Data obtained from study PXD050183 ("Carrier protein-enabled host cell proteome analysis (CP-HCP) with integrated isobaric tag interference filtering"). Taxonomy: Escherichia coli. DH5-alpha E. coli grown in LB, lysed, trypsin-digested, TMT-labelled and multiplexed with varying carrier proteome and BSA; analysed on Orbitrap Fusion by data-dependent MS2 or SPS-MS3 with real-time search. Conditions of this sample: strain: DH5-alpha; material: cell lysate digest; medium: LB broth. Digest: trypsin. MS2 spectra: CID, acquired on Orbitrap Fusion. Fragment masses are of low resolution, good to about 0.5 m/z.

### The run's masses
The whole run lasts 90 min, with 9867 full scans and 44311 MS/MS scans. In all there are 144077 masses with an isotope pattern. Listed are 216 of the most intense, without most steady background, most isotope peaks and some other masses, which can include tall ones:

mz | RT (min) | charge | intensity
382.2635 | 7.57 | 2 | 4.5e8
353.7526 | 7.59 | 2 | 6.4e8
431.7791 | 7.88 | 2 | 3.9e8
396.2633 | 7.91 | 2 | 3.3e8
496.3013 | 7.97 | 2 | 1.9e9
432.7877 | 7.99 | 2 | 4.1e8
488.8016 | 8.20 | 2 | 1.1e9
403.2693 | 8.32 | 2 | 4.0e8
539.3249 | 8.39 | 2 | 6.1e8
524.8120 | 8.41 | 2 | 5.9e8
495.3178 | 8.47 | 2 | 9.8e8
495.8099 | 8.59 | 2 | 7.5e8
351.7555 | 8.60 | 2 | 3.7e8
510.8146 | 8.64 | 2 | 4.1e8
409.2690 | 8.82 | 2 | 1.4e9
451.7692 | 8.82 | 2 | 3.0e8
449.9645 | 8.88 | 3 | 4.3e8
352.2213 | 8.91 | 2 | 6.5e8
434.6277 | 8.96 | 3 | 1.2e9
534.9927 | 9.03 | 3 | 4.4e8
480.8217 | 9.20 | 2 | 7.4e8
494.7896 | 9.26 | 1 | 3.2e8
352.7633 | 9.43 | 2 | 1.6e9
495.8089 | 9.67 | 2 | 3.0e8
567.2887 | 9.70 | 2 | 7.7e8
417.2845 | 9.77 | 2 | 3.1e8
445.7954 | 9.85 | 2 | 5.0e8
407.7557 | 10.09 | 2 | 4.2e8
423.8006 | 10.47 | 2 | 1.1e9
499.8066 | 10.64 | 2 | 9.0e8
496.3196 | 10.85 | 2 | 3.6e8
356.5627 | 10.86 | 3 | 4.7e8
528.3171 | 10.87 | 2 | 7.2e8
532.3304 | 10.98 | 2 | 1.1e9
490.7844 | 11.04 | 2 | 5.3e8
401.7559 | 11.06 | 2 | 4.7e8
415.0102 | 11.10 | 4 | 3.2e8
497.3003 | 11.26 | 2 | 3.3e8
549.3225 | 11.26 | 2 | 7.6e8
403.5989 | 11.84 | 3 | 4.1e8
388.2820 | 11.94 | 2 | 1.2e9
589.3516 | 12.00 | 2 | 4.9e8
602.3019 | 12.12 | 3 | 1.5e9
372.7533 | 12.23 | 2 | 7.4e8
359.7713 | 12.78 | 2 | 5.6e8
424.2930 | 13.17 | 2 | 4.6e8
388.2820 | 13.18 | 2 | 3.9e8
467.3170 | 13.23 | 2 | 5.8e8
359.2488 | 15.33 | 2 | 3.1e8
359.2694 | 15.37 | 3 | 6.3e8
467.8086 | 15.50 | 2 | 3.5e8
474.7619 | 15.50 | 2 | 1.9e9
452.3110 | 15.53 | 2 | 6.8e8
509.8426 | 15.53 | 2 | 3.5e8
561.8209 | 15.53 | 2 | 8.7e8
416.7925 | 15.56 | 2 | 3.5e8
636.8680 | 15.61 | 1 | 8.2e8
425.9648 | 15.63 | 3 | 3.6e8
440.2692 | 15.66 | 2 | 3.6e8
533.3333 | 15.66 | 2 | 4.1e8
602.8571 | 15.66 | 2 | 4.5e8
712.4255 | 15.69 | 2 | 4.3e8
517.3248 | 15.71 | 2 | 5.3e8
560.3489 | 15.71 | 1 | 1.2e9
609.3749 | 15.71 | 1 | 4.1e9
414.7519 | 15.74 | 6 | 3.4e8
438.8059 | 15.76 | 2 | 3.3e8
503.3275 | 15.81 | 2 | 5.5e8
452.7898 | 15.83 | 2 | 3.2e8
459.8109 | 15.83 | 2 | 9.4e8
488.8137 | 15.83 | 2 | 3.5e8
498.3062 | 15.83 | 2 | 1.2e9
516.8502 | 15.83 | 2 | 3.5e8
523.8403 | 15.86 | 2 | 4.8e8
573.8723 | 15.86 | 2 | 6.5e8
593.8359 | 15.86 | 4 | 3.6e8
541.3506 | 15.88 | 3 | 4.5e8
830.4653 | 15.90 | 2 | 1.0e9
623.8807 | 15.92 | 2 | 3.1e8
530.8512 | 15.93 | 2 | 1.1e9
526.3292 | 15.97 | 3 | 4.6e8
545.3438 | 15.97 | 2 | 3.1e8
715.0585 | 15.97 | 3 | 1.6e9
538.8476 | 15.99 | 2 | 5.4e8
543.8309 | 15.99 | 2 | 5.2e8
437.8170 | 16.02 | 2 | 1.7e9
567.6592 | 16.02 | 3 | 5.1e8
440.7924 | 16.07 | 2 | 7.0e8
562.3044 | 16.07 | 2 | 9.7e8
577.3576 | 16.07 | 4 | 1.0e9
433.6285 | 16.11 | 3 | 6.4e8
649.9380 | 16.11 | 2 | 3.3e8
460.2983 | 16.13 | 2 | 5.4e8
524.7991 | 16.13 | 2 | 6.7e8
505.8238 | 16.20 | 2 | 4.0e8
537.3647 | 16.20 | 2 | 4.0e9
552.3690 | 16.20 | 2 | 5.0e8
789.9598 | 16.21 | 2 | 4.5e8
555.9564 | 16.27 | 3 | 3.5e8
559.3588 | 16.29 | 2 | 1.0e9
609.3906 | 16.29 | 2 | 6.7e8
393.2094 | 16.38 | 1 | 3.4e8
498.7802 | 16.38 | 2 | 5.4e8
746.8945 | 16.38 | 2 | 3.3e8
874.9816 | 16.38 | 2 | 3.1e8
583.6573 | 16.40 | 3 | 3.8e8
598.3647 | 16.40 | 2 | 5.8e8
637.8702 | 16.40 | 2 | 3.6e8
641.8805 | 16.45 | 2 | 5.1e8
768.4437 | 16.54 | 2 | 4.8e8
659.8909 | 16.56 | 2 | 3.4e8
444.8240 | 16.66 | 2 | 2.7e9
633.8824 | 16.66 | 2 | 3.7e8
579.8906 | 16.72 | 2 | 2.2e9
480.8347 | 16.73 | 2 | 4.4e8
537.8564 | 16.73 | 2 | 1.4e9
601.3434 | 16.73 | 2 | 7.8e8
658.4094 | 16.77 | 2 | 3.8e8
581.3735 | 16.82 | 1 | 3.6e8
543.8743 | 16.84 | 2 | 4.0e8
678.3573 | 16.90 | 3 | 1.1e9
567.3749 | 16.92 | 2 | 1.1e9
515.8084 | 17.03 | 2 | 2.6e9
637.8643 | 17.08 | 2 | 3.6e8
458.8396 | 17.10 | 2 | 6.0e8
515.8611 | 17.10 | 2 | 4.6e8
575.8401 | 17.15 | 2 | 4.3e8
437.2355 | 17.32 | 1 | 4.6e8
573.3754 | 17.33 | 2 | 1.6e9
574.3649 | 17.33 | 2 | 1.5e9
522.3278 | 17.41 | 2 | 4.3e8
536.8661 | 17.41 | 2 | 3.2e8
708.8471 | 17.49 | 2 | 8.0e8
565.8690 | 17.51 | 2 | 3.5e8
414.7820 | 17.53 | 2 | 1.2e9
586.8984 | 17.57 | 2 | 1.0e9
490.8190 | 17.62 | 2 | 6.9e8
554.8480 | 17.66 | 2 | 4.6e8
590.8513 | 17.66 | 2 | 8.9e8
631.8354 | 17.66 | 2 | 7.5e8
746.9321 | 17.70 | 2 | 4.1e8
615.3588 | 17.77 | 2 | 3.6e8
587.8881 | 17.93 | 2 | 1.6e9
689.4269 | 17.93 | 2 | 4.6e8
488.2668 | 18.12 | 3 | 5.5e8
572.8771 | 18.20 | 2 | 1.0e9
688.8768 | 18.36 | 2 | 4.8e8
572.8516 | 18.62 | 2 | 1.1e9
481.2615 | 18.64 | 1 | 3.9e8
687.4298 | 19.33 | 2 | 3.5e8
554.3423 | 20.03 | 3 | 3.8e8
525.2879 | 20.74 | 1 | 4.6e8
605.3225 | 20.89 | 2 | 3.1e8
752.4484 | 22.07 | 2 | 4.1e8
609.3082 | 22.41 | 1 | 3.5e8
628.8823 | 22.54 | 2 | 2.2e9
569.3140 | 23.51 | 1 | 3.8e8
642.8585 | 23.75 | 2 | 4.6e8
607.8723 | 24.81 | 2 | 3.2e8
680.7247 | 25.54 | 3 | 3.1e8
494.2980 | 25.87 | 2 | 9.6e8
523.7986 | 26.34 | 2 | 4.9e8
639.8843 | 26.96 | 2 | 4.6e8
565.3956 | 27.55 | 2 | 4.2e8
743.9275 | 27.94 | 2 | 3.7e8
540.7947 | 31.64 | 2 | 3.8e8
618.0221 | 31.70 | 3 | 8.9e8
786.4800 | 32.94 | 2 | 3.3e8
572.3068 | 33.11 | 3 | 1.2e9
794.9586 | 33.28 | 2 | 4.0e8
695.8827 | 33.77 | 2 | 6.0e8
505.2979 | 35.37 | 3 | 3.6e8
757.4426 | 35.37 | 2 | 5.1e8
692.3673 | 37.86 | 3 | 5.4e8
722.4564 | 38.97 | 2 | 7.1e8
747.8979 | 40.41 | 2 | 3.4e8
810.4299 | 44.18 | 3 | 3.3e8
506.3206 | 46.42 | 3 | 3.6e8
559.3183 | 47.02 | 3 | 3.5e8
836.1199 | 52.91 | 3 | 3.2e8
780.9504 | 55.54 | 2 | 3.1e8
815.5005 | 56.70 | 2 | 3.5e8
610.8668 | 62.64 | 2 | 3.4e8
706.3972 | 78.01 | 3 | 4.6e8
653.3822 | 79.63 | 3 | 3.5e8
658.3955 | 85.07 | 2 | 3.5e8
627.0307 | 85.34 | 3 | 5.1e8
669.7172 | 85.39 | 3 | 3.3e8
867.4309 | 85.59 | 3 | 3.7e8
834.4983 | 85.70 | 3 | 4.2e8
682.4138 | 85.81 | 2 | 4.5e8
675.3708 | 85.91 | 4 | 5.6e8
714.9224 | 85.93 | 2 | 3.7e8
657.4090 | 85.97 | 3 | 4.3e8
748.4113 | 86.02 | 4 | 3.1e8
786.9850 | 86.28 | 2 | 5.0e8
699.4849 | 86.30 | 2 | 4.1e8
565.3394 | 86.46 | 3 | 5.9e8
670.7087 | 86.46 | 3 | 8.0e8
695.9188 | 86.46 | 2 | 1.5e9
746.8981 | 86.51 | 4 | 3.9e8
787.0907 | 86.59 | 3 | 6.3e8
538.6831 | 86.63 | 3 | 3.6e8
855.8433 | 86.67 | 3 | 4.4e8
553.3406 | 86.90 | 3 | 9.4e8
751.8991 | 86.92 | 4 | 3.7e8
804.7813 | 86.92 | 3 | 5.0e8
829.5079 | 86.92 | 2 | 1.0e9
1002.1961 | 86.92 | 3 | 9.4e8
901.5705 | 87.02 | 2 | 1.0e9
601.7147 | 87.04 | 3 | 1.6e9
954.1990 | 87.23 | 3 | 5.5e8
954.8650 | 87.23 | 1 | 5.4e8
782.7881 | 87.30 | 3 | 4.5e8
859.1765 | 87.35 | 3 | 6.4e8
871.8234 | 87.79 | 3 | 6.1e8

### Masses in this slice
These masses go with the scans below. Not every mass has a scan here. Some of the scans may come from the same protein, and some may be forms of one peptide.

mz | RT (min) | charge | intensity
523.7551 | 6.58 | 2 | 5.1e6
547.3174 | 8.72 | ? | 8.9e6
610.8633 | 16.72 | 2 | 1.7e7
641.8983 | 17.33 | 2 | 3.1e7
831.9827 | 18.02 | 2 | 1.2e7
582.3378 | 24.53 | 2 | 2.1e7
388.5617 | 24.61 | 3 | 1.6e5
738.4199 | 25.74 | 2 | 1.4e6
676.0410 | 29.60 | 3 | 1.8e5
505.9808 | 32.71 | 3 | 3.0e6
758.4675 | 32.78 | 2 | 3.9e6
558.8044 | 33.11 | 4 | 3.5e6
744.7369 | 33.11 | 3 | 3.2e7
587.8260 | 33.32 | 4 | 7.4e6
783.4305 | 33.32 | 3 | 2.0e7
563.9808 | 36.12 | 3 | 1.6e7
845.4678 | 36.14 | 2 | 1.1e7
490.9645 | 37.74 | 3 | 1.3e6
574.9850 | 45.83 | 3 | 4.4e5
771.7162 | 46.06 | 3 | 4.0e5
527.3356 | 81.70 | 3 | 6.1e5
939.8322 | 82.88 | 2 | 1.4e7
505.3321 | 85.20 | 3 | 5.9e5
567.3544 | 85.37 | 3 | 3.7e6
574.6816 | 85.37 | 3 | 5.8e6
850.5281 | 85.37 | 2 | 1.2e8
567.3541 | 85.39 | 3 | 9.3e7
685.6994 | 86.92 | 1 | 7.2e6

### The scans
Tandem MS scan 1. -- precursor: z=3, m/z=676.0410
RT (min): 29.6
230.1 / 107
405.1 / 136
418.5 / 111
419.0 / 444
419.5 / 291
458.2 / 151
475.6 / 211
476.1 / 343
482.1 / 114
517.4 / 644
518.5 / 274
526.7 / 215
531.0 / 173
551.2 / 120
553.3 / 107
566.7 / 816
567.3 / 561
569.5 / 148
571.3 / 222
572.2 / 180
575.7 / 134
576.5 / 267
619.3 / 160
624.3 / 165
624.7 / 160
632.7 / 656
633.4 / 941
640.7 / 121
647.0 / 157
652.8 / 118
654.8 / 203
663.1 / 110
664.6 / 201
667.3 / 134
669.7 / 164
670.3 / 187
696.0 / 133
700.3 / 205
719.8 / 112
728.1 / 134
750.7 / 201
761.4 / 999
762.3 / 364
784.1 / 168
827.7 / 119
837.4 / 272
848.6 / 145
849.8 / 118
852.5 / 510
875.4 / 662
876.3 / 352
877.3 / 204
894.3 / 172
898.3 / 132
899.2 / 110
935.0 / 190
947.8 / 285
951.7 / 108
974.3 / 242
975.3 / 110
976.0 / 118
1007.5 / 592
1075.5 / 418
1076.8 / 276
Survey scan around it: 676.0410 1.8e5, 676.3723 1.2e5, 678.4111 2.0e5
Candidate peptides:
#1 (tmt)-VIEEHITVNPSSPAFR via the M+1 peak: 99%
Matched peaks:
y7: 761.4
y8: 875.4
y9: 974.3
y10: 1075.5
y13 2+: 728.1
b3: 571.3
b4: 700.3
b5: 837.4
b6 2+: 476.1
b8 2+: 575.7
b9 2+: 632.7
b14 2+: 852.5
b8-H2O 2+ or y15 3+: 566.7
parent-H2O 3+: 669.7
y7 iso1: 762.3
y8 iso1: 876.3
y9 iso1: 975.3

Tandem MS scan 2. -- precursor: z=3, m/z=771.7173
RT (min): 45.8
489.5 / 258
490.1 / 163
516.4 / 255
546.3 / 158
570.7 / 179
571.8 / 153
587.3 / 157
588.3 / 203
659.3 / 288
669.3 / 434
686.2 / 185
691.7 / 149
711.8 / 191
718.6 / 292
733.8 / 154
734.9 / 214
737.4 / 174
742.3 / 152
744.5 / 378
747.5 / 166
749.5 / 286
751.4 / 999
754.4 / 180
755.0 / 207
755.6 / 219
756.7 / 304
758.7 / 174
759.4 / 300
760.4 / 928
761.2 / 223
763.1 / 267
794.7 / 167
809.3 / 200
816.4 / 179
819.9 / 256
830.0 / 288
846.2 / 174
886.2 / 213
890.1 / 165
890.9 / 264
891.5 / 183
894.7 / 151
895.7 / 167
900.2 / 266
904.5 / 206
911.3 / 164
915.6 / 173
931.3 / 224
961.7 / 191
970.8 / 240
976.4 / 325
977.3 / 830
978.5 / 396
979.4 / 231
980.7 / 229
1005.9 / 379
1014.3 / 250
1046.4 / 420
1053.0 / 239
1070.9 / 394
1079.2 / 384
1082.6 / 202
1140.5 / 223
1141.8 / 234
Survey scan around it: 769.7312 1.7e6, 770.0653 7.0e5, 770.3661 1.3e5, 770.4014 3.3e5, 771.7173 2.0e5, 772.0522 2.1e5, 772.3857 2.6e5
Candidate peptides:
#1 (tmt)-QTSLNGFYQDNGGDADLLR: 98%
Matched peaks:
y4: 516.4
y7: 759.4
y8: 816.4
y12 2+: 669.3
b3: 546.3
b4: 659.3
b7: 977.3
b8: 1140.5
b11 2+: 749.5
y5 or y11 2+: 587.3
y13 2+ or y7-NH3: 742.3

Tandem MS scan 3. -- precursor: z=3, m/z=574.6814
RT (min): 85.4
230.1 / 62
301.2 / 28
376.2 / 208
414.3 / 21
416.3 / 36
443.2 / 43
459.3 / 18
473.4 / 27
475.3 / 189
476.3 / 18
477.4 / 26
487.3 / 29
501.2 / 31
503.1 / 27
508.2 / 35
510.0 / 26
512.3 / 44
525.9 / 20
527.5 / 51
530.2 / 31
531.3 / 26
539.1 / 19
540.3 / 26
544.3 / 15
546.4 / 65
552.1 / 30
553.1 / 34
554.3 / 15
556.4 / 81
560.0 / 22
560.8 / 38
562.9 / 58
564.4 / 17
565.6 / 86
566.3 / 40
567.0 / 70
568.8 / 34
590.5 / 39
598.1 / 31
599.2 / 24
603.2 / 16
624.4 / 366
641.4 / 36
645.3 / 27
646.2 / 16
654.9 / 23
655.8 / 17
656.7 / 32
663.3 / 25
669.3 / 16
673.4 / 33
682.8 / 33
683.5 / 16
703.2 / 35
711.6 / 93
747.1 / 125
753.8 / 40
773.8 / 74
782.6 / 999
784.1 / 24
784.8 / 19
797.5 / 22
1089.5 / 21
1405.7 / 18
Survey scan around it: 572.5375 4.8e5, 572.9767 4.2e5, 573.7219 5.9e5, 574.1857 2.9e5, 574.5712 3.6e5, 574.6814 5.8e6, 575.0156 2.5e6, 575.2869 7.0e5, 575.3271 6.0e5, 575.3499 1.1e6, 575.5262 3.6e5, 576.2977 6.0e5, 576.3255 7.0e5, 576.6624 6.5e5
Candidate peptides:
#1 (tmt)-AILAAAGIAEDVK(tmt) plus a sodium ion in place of a proton (+21.982 Da), site not determined: 90%
Matched peaks:
y1: 376.2
y2: 475.3
y3: 590.5
y9 2+: 562.9
y11 2+: 654.9
y12 2+: 711.6
b1: 301.2
b2: 414.3
b7: 797.5
b10 2+: 567.0
b11 2+: 624.4
y2 iso1: 476.3

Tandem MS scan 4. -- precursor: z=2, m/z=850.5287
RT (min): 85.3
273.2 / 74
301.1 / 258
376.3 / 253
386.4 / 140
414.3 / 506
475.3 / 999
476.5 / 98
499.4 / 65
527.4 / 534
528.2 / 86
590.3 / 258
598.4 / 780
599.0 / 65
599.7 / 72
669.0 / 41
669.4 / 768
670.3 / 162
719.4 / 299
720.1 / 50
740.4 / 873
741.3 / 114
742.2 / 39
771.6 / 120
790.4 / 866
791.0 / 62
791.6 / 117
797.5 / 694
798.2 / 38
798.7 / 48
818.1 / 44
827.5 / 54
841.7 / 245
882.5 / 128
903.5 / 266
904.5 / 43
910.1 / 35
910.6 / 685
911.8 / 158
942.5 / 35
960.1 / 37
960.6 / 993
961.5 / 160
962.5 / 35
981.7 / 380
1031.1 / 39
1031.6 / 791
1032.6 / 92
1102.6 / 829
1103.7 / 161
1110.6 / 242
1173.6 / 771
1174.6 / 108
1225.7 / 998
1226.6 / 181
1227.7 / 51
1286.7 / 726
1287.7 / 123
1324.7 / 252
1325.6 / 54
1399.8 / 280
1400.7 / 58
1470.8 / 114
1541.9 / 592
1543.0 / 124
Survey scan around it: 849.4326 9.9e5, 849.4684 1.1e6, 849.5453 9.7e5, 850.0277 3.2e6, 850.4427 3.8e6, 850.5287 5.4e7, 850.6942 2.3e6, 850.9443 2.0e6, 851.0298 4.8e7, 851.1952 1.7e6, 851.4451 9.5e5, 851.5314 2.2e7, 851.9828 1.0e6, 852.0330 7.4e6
Against scan 3, this peptide measures about 21.98 Da lighter. Shared peaks include that scan's b1, b2, b7, y1, y2 and y3.
Candidate peptides:
#1 (tmt)-AILAAAGIAEDVK(tmt): 99%
Matched peaks:
y1: 376.3
y2: 475.3
y3: 590.3
y4: 719.4
y5: 790.4
y6: 903.5
y7: 960.6
y8: 1031.6
y9: 1102.6
y10: 1173.6
y11: 1286.7
y12: 1399.8
b1: 301.1
b2: 414.3
b3: 527.4
b4: 598.4
b5: 669.4
b6: 740.4
b7: 797.5
b8: 910.6
b9: 981.7
b10: 1110.6
b11: 1225.7
b12: 1324.7
y7-H2O: 942.5
a1: 273.2
a2: 386.4
a3: 499.4
a8: 882.5
parent-H2O 2+: 841.7
y2 iso1: 476.5
b3 iso1: 528.2
b5 iso1: 670.3
b6 iso1: 741.3
y6 iso1: 904.5
y7 iso1: 961.5
y8 iso1: 1032.6
y9 iso1: 1103.7
y10 iso1: 1174.6
b11 iso1: 1226.6
y11 iso1: 1287.7
b12 iso1: 1325.6
y12 iso1: 1400.7

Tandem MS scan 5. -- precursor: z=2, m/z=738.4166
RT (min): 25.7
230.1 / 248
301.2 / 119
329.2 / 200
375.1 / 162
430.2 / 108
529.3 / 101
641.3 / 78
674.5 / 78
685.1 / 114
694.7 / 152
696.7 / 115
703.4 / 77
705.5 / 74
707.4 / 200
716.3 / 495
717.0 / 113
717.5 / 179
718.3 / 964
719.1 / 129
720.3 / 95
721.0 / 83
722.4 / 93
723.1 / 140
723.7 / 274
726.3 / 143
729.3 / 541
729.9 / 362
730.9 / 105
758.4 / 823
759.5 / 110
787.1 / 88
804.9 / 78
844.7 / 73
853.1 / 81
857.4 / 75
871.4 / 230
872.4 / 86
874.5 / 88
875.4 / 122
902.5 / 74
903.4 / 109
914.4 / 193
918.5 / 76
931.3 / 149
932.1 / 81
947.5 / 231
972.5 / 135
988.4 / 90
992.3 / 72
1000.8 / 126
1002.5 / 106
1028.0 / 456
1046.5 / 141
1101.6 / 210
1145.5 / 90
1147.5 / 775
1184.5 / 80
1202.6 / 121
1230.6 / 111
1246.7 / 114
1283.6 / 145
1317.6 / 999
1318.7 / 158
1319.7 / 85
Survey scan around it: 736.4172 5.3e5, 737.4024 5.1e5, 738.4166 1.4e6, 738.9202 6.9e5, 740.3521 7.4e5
Candidate peptides:
#1 (tmt)-VTVNDITETVR: 99%
Matched peaks:
y3: 375.1
y6: 718.3
y8: 947.5
y9: 1046.5
y10: 1147.5
b1: 329.2
b2: 430.2
b3: 529.3
b5: 758.4
b6: 871.4
b7: 972.5
b8: 1101.6
b9: 1202.6
b9-H2O: 1184.5
b10-H2O: 1283.6
a1: 301.2
parent-H2O 2+: 729.3
b5 iso1: 759.5
b6 iso1: 872.4

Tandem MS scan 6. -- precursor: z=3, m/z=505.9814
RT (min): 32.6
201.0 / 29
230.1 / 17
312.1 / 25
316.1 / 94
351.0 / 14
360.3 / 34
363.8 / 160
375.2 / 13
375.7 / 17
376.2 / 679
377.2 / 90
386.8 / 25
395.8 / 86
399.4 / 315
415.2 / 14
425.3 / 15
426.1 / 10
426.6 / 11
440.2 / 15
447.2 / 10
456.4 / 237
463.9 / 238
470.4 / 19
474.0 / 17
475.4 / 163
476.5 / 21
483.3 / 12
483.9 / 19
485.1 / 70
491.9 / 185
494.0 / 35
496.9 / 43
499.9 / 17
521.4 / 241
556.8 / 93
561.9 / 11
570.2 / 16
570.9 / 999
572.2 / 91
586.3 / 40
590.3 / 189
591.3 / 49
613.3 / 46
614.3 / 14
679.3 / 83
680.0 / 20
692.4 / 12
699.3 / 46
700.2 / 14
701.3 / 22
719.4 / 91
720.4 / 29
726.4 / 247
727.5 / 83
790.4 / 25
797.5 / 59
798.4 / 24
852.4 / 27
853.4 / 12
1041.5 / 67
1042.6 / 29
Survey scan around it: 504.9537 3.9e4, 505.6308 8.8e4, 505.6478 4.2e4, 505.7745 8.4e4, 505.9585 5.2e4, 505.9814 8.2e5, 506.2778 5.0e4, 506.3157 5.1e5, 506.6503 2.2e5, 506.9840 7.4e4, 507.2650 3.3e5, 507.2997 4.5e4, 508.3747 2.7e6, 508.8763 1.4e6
Compared with scan 4, this peptide measures about 184.12 Da lighter. The peaks in common include that scan's y1, y2, y3, y4 and y5. Moved by the same mass: scan 4's b7 to 613.3 (b5 here), b8 to 726.4 (b6 here), b9 to 797.5 (b7 here), b11 to 1041.5 (b9 here).
Candidate peptides:
#1 (tmt)-LAAAGIAEDVK(tmt): 99%
Matched peaks:
y1: 376.2
y2: 475.4
y3: 590.3
y4: 719.4
y4 2+: 360.3
y5: 790.4
y5 2+: 395.8
b5: 613.3
b6: 726.4
b6 2+: 363.8
b7: 797.5
b7 2+: 399.4
b8 2+: 463.9
b9: 1041.5
b9 2+: 521.4
b10 2+: 570.9
y4-H2O: 701.3
y5-H2O 2+: 386.8
y1 iso1: 377.2
y2 iso1: 476.5
y3 iso1: 591.3
b5 iso1: 614.3
y4 iso1: 720.4
b6 iso1: 727.5
b7 iso1: 798.4
b9 iso1: 1042.6

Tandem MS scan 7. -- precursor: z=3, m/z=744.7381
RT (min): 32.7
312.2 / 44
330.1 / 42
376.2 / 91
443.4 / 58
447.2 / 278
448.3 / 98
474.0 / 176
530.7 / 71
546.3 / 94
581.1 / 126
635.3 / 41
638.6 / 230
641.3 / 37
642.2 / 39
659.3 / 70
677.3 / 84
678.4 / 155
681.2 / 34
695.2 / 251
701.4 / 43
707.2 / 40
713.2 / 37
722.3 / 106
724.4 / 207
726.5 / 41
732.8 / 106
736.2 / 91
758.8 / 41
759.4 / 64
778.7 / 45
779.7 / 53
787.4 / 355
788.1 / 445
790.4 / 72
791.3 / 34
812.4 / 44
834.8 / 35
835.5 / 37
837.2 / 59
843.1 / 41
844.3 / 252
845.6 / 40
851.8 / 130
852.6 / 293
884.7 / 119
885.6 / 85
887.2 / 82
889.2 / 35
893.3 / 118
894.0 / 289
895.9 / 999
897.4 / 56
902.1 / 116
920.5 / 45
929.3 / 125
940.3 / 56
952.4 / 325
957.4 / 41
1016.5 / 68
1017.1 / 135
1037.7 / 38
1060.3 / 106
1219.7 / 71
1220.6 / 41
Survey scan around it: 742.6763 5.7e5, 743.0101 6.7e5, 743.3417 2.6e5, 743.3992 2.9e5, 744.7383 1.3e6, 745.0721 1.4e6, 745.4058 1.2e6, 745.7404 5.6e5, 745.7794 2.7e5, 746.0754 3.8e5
Candidate peptides:
#1 ISELSEGQIDTLRDEVAK(tmt): 99%
Matched peaks:
y1: 376.2
y2: 447.2
y3: 546.3
y5: 790.4
y6 2+: 474.0
y8 2+: 581.1
y9 2+: 638.6
y10 2+: 695.2
y11 2+: 758.8
y12 2+: 787.4
y13 2+: 851.8
y14 2+: 895.9
y15 2+: 952.4
y16 2+: 1016.5
y17 2+: 1060.3
b3: 330.1
b6: 659.3
b8: 844.3
b9: 957.4
b13 2+: 722.3
b16 2+: 893.3
b3-H2O: 312.2
b6-H2O: 641.3
b16-H2O 2+ or b16-NH3 2+: 884.7
y2 iso1: 448.3
y5 iso1: 791.3

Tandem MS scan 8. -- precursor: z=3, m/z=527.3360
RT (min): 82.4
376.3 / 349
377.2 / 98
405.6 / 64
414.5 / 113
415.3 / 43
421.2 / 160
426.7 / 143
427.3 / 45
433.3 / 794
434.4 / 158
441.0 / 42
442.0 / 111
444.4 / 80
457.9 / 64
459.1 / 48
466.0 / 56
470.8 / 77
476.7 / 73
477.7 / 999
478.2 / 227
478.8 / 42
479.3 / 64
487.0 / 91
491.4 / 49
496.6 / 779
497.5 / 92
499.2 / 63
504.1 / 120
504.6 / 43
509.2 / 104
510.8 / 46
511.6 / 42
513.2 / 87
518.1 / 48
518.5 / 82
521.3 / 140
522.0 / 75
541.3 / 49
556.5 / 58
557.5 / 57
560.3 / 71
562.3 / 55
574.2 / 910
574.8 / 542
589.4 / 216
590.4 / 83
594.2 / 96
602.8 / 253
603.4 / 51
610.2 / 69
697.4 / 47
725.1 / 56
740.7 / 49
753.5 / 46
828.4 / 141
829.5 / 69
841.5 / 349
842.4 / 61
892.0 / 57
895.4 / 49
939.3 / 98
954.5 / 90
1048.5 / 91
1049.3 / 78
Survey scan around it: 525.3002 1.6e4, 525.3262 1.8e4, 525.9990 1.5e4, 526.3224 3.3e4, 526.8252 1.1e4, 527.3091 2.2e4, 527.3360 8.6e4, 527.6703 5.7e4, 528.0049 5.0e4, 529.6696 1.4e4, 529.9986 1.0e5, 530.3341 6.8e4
Candidate peptides:
#1 (tmt)-IALTSIYGVGK(tmt): 99%
Matched peaks:
y1: 376.3
y2: 433.3
y4: 589.4
y7 2+: 476.7
b6: 828.4
b7 2+: 496.6
b8: 1048.5
b9 2+: 574.2
b10 2+: 602.8
y8-H2O 2+: 518.5
b2 or b6 2+: 414.5
parent-H2O 3+: 521.3
y1 iso1: 377.2
y2 iso1: 434.4
y4 iso1: 590.4
b6 iso1: 829.5

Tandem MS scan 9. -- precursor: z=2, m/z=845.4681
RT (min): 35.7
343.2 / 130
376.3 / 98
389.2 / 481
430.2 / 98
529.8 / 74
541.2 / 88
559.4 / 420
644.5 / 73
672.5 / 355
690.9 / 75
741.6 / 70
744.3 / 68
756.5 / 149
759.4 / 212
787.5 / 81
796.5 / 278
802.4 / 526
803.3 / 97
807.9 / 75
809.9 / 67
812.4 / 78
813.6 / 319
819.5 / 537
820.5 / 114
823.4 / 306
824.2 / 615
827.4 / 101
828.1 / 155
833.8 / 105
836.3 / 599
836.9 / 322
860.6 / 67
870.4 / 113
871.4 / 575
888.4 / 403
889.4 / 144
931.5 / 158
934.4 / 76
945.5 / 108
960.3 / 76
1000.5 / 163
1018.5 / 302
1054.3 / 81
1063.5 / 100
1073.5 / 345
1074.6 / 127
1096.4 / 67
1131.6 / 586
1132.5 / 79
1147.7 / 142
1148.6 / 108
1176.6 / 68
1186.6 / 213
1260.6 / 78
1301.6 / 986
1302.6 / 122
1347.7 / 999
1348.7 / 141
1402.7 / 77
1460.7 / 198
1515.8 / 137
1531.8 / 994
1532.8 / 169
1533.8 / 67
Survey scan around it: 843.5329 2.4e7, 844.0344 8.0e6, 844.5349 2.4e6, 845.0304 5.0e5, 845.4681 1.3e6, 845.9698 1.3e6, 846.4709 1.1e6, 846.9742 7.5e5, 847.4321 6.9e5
Candidate peptides:
#1 (tmt)-ISELSEGQIDTLR: 99%
Matched peaks:
y3: 389.2
y7: 802.4
y8: 931.5
y9: 1018.5
y10: 1131.6
y11: 1260.6
y12: 1347.7
b1: 343.2
b2: 430.2
b3: 559.4
b4: 672.5
b5: 759.4
b6: 888.4
b7: 945.5
b8: 1073.5
b9: 1186.6
b10: 1301.6
b11: 1402.7
b12: 1515.8
y9-H2O: 1000.5
b3-H2O: 541.2
b5-H2O: 741.6
b6-H2O: 870.4
a4: 644.5
a6: 860.6
parent-H2O 2+: 836.3
y7 iso1: 803.3
b6 iso1: 889.4
b8 iso1: 1074.6
y10 iso1: 1132.5
b10 iso1: 1302.6
y12 iso1: 1348.7

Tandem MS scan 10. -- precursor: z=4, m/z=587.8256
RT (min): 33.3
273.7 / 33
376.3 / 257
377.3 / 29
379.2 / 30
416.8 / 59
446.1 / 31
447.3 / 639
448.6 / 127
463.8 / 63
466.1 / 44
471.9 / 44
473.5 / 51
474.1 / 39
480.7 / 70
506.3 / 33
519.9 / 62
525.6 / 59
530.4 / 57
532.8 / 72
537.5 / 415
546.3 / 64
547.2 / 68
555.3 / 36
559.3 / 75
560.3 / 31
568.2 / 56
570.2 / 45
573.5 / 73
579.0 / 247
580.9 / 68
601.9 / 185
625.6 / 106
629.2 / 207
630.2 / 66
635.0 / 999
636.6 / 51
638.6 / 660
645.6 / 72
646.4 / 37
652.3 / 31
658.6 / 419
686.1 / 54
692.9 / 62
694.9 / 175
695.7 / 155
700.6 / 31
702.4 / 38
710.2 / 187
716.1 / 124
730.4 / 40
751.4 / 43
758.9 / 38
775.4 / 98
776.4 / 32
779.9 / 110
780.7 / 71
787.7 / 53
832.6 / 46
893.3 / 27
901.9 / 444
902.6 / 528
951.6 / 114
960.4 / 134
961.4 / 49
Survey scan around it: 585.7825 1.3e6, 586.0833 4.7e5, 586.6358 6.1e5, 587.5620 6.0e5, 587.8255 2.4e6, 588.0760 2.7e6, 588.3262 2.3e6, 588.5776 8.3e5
Compared with scan 7, the neutral mass is about 116.08 Da heavier. Shared peaks include that scan's y1, y2, y3, y8 2+, y9 2+, y10 2+ and y11 2+. Moved by the same mass, divided by the ion's charge: that scan's b3 to 446.1 (b2 here), b6 to 775.4 (b5 here), b8 to 960.4 (b7 here), b13 2+ to 779.9 (b12 2+ here), b16 2+ to 951.6 (b15 2+ here).
Candidate peptides:
#1 (tmt)-SELSEGQIDTLRDEVAK(tmt): 99%
Matched peaks:
y1: 376.3
y2: 447.3
y3: 546.3
y8 2+: 580.9
y9 2+: 638.6
y10 2+: 694.9
y11 2+: 758.9
y15 3+: 635.0
b2: 446.1
b3: 559.3
b5: 775.4
b7: 960.4
b8 2+: 537.5
b12 2+: 779.9
b14 2+: 901.9
b15 2+: 951.6
y1 iso1: 377.3
b3 iso1: 560.3
b5 iso1: 776.4
b7 iso1: 961.4

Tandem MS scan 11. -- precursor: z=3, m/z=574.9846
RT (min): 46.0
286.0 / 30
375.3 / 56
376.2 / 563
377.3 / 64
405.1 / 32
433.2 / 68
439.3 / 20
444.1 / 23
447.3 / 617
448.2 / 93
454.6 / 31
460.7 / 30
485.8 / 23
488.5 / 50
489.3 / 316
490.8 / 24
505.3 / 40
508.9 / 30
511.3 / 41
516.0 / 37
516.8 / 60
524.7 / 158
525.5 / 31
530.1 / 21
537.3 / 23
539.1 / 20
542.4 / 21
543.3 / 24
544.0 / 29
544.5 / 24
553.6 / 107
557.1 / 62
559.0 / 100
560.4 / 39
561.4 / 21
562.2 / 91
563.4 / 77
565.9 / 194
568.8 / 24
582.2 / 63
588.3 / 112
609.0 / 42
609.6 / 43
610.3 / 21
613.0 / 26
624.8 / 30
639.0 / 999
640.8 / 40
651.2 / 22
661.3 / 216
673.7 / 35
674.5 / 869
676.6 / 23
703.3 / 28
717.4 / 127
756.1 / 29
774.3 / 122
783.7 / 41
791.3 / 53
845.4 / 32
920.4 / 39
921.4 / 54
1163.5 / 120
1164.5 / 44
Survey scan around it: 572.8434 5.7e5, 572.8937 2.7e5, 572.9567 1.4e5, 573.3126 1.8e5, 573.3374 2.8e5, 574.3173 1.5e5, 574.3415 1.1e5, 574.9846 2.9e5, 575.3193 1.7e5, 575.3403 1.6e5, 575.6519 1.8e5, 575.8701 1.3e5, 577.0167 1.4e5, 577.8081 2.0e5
Candidate peptides:
#1 (tmt)-DFADIEGADIAK(tmt): 99%
Matched peaks:
y1: 376.2
y2: 447.3
y3: 560.4
b6: 920.4
b6 2+: 460.7
b7 2+: 489.3
b8 2+: 524.7
b9: 1163.5
b10 2+: 639.0
b11 2+: 674.5
b4-NH3: 661.3
y1 iso1: 377.3
y2 iso1: 448.2
b9 iso1: 1164.5

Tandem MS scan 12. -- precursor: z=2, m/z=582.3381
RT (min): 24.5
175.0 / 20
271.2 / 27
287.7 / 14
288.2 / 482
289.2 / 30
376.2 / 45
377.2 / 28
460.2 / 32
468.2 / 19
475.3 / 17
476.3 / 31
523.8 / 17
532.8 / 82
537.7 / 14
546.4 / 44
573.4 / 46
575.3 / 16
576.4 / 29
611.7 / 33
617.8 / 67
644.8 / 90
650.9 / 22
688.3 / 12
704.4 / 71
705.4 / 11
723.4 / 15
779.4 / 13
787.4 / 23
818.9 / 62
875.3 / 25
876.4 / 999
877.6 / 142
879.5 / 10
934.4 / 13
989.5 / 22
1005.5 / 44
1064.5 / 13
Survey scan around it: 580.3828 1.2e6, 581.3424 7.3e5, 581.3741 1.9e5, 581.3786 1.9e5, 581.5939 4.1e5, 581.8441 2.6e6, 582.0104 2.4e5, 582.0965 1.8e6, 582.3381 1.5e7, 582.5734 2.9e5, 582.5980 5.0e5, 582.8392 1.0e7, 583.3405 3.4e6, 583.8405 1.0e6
Candidate peptides:
#1 (tmt)-FVVEGDLR: 99%
Matched peaks:
y1: 175.0
y2: 288.2
y4: 460.2
y7: 787.4
b1: 377.2
b2: 476.3
b3: 575.3
b4: 704.4
b6: 876.4
b7: 989.5
y2-NH3: 271.2
parent-H2O 2+: 573.4
b4 iso1: 705.4
b6 iso1: 877.6

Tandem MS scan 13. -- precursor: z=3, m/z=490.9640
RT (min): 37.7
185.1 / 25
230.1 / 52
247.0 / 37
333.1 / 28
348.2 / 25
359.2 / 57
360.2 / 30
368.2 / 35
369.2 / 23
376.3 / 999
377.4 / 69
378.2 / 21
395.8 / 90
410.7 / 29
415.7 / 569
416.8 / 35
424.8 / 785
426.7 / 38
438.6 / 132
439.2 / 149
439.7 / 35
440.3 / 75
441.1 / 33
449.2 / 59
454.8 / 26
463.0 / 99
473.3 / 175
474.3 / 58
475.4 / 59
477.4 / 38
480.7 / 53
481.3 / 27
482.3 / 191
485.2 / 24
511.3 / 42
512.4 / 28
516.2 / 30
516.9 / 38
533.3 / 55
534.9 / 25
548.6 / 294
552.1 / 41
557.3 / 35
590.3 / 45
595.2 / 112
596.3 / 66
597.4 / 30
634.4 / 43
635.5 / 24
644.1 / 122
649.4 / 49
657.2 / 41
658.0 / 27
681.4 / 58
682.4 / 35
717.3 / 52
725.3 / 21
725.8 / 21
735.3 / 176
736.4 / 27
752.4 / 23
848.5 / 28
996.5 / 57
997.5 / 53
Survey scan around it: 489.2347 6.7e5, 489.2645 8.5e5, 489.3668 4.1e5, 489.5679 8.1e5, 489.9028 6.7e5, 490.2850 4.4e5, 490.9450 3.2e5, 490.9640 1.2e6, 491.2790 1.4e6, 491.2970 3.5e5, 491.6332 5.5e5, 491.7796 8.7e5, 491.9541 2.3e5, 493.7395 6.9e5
Against scan 4, the neutral mass is about 229.17 Da lighter. The peaks in common include that scan's y1, y2 and y3. Moved by the same mass: scan 4's b2 to 185.1, b6 to 511.3, b8 to 681.4, b9 to 752.4, b11 to 996.5.
Candidate peptides:
#1 AILAAAGIAEDVK(tmt): 99%
Matched peaks:
y1: 376.3
y2: 475.4
y3: 590.3
y5 2+: 395.8
y11 2+: 644.1
b2: 185.1
b6: 511.3
b8: 681.4
b9: 752.4
b11: 996.5
b12 2+: 548.6
y1 iso1: 377.4

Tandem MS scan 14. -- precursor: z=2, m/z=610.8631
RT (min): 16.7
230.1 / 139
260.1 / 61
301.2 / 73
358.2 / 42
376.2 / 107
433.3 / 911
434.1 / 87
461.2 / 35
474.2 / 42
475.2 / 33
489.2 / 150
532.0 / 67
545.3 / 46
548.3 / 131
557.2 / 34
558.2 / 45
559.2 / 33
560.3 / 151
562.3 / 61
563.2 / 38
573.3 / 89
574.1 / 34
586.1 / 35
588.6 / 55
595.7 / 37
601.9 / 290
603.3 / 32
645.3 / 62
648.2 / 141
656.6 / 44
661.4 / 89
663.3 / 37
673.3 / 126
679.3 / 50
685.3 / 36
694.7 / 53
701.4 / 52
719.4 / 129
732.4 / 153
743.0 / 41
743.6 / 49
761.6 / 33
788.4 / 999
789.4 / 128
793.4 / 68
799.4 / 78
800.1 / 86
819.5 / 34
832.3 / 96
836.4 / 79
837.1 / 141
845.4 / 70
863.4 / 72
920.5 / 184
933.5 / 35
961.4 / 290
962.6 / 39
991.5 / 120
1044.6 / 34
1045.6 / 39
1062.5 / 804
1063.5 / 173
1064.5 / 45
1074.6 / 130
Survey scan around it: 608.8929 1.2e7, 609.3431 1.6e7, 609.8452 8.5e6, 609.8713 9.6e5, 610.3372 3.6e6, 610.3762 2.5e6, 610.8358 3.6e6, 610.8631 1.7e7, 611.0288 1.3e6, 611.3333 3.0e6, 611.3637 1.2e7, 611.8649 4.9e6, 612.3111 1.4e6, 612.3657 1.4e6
Candidate peptides:
#1 (tmt)-AGMAIDGK(tmt): 99%
Matched peaks:
y1: 376.2
y2: 433.3
y3: 548.3
y4: 661.4
y5: 732.4
y6: 863.4
y7: 920.5
b1: 301.2
b2: 358.2
b3: 489.2
b4: 560.3
b5: 673.3
b6: 788.4
a5: 645.3
parent-H2O 2+: 601.9
y2 iso1: 434.1
b6 iso1: 789.4

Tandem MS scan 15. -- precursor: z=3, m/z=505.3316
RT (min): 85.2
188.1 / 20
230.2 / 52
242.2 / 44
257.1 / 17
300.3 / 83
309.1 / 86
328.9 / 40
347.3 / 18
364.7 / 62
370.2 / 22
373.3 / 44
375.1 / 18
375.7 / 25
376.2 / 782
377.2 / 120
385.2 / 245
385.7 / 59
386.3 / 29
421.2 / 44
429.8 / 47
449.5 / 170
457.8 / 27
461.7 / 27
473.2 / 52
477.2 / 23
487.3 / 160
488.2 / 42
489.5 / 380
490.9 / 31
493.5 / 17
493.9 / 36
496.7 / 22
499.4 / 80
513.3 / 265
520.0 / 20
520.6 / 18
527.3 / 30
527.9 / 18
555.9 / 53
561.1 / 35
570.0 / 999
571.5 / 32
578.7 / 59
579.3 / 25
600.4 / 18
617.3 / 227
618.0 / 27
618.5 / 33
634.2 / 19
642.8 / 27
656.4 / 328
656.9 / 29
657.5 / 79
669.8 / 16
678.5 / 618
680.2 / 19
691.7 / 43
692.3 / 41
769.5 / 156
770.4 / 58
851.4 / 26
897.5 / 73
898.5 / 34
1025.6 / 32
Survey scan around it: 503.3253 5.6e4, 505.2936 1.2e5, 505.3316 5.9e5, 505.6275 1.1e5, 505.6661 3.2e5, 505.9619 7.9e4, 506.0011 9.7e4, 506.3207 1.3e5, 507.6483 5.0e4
Candidate peptides:
#1 (tmt)-IEALIQQLK(tmt): 99%
Matched peaks:
y1: 376.2
y2: 489.5
y3: 617.3
y3 2+: 309.1
y4 2+: 373.3
y5 2+: 429.8
b4: 656.4
b5: 769.5
b5 2+: 385.2
b6: 897.5
b6 2+: 449.5
b7: 1025.6
b7 2+: 513.3
b8 2+: 570.0
y1 iso1: 377.2
b5 iso1: 770.4
b6 iso1: 898.5

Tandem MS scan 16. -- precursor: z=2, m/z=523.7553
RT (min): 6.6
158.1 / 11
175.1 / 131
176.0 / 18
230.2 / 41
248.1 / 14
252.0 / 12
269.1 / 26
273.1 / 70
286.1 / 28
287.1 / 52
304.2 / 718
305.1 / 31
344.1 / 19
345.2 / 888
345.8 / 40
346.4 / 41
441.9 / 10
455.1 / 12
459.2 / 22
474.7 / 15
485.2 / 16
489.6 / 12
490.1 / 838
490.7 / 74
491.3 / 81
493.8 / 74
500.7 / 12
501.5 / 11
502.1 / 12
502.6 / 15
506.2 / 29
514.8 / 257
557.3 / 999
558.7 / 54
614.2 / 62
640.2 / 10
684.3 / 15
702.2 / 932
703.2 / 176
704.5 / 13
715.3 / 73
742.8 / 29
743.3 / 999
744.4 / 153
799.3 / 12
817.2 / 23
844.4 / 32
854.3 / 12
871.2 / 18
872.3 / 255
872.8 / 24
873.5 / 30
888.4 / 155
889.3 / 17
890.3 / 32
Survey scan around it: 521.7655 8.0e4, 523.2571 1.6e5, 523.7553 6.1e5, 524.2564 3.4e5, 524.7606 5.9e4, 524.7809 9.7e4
Candidate peptides:
#1 (tmt)-DPDGEER: 99%
Matched peaks:
y1: 175.1
y2: 304.2
y4: 490.1
y6: 702.2
b1: 345.2
b3: 557.3
b4: 614.2
b5: 743.3
b6: 872.3
y2-H2O: 286.1
y2-NH3: 287.1
a5: 715.3
a6: 844.4
parent-H2O 2+: 514.8
y6 iso1: 703.2
b5 iso1: 744.4

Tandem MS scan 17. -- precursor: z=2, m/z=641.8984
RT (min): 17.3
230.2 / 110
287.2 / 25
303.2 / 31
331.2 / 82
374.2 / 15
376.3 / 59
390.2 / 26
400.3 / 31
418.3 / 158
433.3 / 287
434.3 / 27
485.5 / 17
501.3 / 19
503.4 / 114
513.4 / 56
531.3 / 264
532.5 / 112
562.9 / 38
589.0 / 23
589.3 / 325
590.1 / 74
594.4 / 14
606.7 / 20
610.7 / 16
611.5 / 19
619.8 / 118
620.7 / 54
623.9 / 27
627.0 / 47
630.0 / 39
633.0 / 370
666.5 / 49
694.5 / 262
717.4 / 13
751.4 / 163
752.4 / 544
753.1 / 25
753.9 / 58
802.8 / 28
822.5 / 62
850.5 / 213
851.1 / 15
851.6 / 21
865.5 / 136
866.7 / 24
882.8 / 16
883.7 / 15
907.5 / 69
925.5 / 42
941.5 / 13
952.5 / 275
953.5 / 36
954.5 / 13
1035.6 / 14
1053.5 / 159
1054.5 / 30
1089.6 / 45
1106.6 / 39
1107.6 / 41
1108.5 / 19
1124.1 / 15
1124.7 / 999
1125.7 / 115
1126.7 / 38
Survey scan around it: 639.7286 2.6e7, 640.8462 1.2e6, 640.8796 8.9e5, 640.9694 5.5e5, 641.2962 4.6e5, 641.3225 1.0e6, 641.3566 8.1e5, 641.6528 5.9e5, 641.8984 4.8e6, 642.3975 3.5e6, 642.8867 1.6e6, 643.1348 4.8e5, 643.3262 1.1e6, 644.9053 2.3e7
Against scan 8, the neutral mass is about 297.20 Da lighter. The peaks in common include that scan's y1, y2 and y4. Moved by the same mass: that scan's b6 to 531.3 (b3 here), b8 to 751.4 (b5 here).
Candidate peptides:
#1 (tmt)-TSIYGVGK(tmt): 99%
Matched peaks:
y1: 376.3
y2: 433.3
y4: 589.3
y5: 752.4
y6: 865.5
y7: 952.5
b1: 331.2
b2: 418.3
b3: 531.3
b4: 694.5
b5: 751.4
b6: 850.5
b7: 907.5
b2-H2O: 400.3
b3-H2O: 513.4
a1: 303.2
a2: 390.2
a3: 503.4
a6: 822.5
parent-H2O 2+: 633.0
y2 iso1: 434.3
y4 iso1: 590.1
y6 iso1: 866.7
y7 iso1: 953.5

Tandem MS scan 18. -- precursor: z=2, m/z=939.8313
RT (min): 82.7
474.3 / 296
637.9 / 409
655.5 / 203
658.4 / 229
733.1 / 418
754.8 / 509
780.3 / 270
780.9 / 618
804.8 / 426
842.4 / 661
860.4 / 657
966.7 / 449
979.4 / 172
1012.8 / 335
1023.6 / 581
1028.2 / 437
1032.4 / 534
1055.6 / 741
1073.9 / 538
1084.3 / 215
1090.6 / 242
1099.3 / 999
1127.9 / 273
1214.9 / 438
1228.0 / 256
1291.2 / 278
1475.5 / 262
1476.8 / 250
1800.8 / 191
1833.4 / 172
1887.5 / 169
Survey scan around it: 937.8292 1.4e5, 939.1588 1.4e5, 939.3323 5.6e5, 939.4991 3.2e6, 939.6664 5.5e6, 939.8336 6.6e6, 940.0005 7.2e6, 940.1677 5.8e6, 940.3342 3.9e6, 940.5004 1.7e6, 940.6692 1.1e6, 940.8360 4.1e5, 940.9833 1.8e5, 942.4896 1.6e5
Candidate peptides: unassigned

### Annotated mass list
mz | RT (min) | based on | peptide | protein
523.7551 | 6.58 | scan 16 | (tmt)-DPDGEER | nuoI
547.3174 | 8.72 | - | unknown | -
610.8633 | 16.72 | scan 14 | (tmt)-AGMAIDGK(tmt) | nuoI
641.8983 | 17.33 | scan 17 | (tmt)-TSIYGVGK(tmt) | rpsM
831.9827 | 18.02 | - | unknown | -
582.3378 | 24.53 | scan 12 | (tmt)-FVVEGDLR | rpsM
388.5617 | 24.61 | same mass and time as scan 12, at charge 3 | (tmt)-FVVEGDLR | rpsM
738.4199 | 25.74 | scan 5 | (tmt)-VTVNDITETVR | cpdB
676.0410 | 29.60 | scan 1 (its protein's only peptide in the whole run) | (tmt)-VIEEHITVNPSSPAFR via the M+1 peak | yhaV (rests on one peptide)
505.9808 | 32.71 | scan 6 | (tmt)-LAAAGIAEDVK(tmt) | rpsM
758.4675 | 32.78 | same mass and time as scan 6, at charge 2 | (tmt)-LAAAGIAEDVK(tmt) | rpsM
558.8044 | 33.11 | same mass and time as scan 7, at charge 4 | ISELSEGQIDTLRDEVAK(tmt) | rpsM
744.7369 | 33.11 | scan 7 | ISELSEGQIDTLRDEVAK(tmt) | rpsM
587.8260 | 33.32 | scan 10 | (tmt)-SELSEGQIDTLRDEVAK(tmt) | rpsM
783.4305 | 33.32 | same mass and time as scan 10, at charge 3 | (tmt)-SELSEGQIDTLRDEVAK(tmt) | rpsM
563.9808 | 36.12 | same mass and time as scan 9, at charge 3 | (tmt)-ISELSEGQIDTLR | rpsM
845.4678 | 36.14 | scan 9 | (tmt)-ISELSEGQIDTLR | rpsM
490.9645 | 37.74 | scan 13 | AILAAAGIAEDVK(tmt) | rpsM
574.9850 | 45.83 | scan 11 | (tmt)-DFADIEGADIAK(tmt) | cpdB
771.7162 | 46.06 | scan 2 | (tmt)-QTSLNGFYQDNGGDADLLR | zapD
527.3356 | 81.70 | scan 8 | (tmt)-IALTSIYGVGK(tmt) | rpsM
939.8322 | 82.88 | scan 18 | unknown | -
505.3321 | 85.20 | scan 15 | (tmt)-IEALIQQLK(tmt) | zapD
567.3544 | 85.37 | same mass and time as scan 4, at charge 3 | (tmt)-AILAAAGIAEDVK(tmt) | rpsM
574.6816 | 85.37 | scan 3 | (tmt)-AILAAAGIAEDVK(tmt) plus a sodium ion in place of a proton (+21.982 Da), site not determined | rpsM
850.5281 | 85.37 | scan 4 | (tmt)-AILAAAGIAEDVK(tmt) | rpsM
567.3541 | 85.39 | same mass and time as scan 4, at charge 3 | (tmt)-AILAAAGIAEDVK(tmt) | rpsM
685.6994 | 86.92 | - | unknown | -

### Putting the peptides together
- Scans 2 and 15: 2 peptides of Cell division protein ZapD (zapD, Q8X988). These scans cover residues 88-96 and 184-202 of its 247 residues.
- Scans 3, 4, 6, 7, 8, 9, 10, 12, 13 and 17: 8 peptides of Small ribosomal subunit protein uS13 (rpsM, P0A7T1). These scans cover residues 17-27 and 32-70 of its 118 residues.
- Scans 5 and 11: 2 peptides of 2',3'-cyclic-nucleotide 2'-phosphodiesterase/3'-nucleotidase (cpdB, P08331). These scans cover residues 196-206 and 266-277 of its 647 residues.
- Scans 14 and 16: 2 peptides of NADH-quinone oxidoreductase subunit I (nuoI, P0AFD8). These scans cover residues 53-59 and 154-161 of its 180 residues.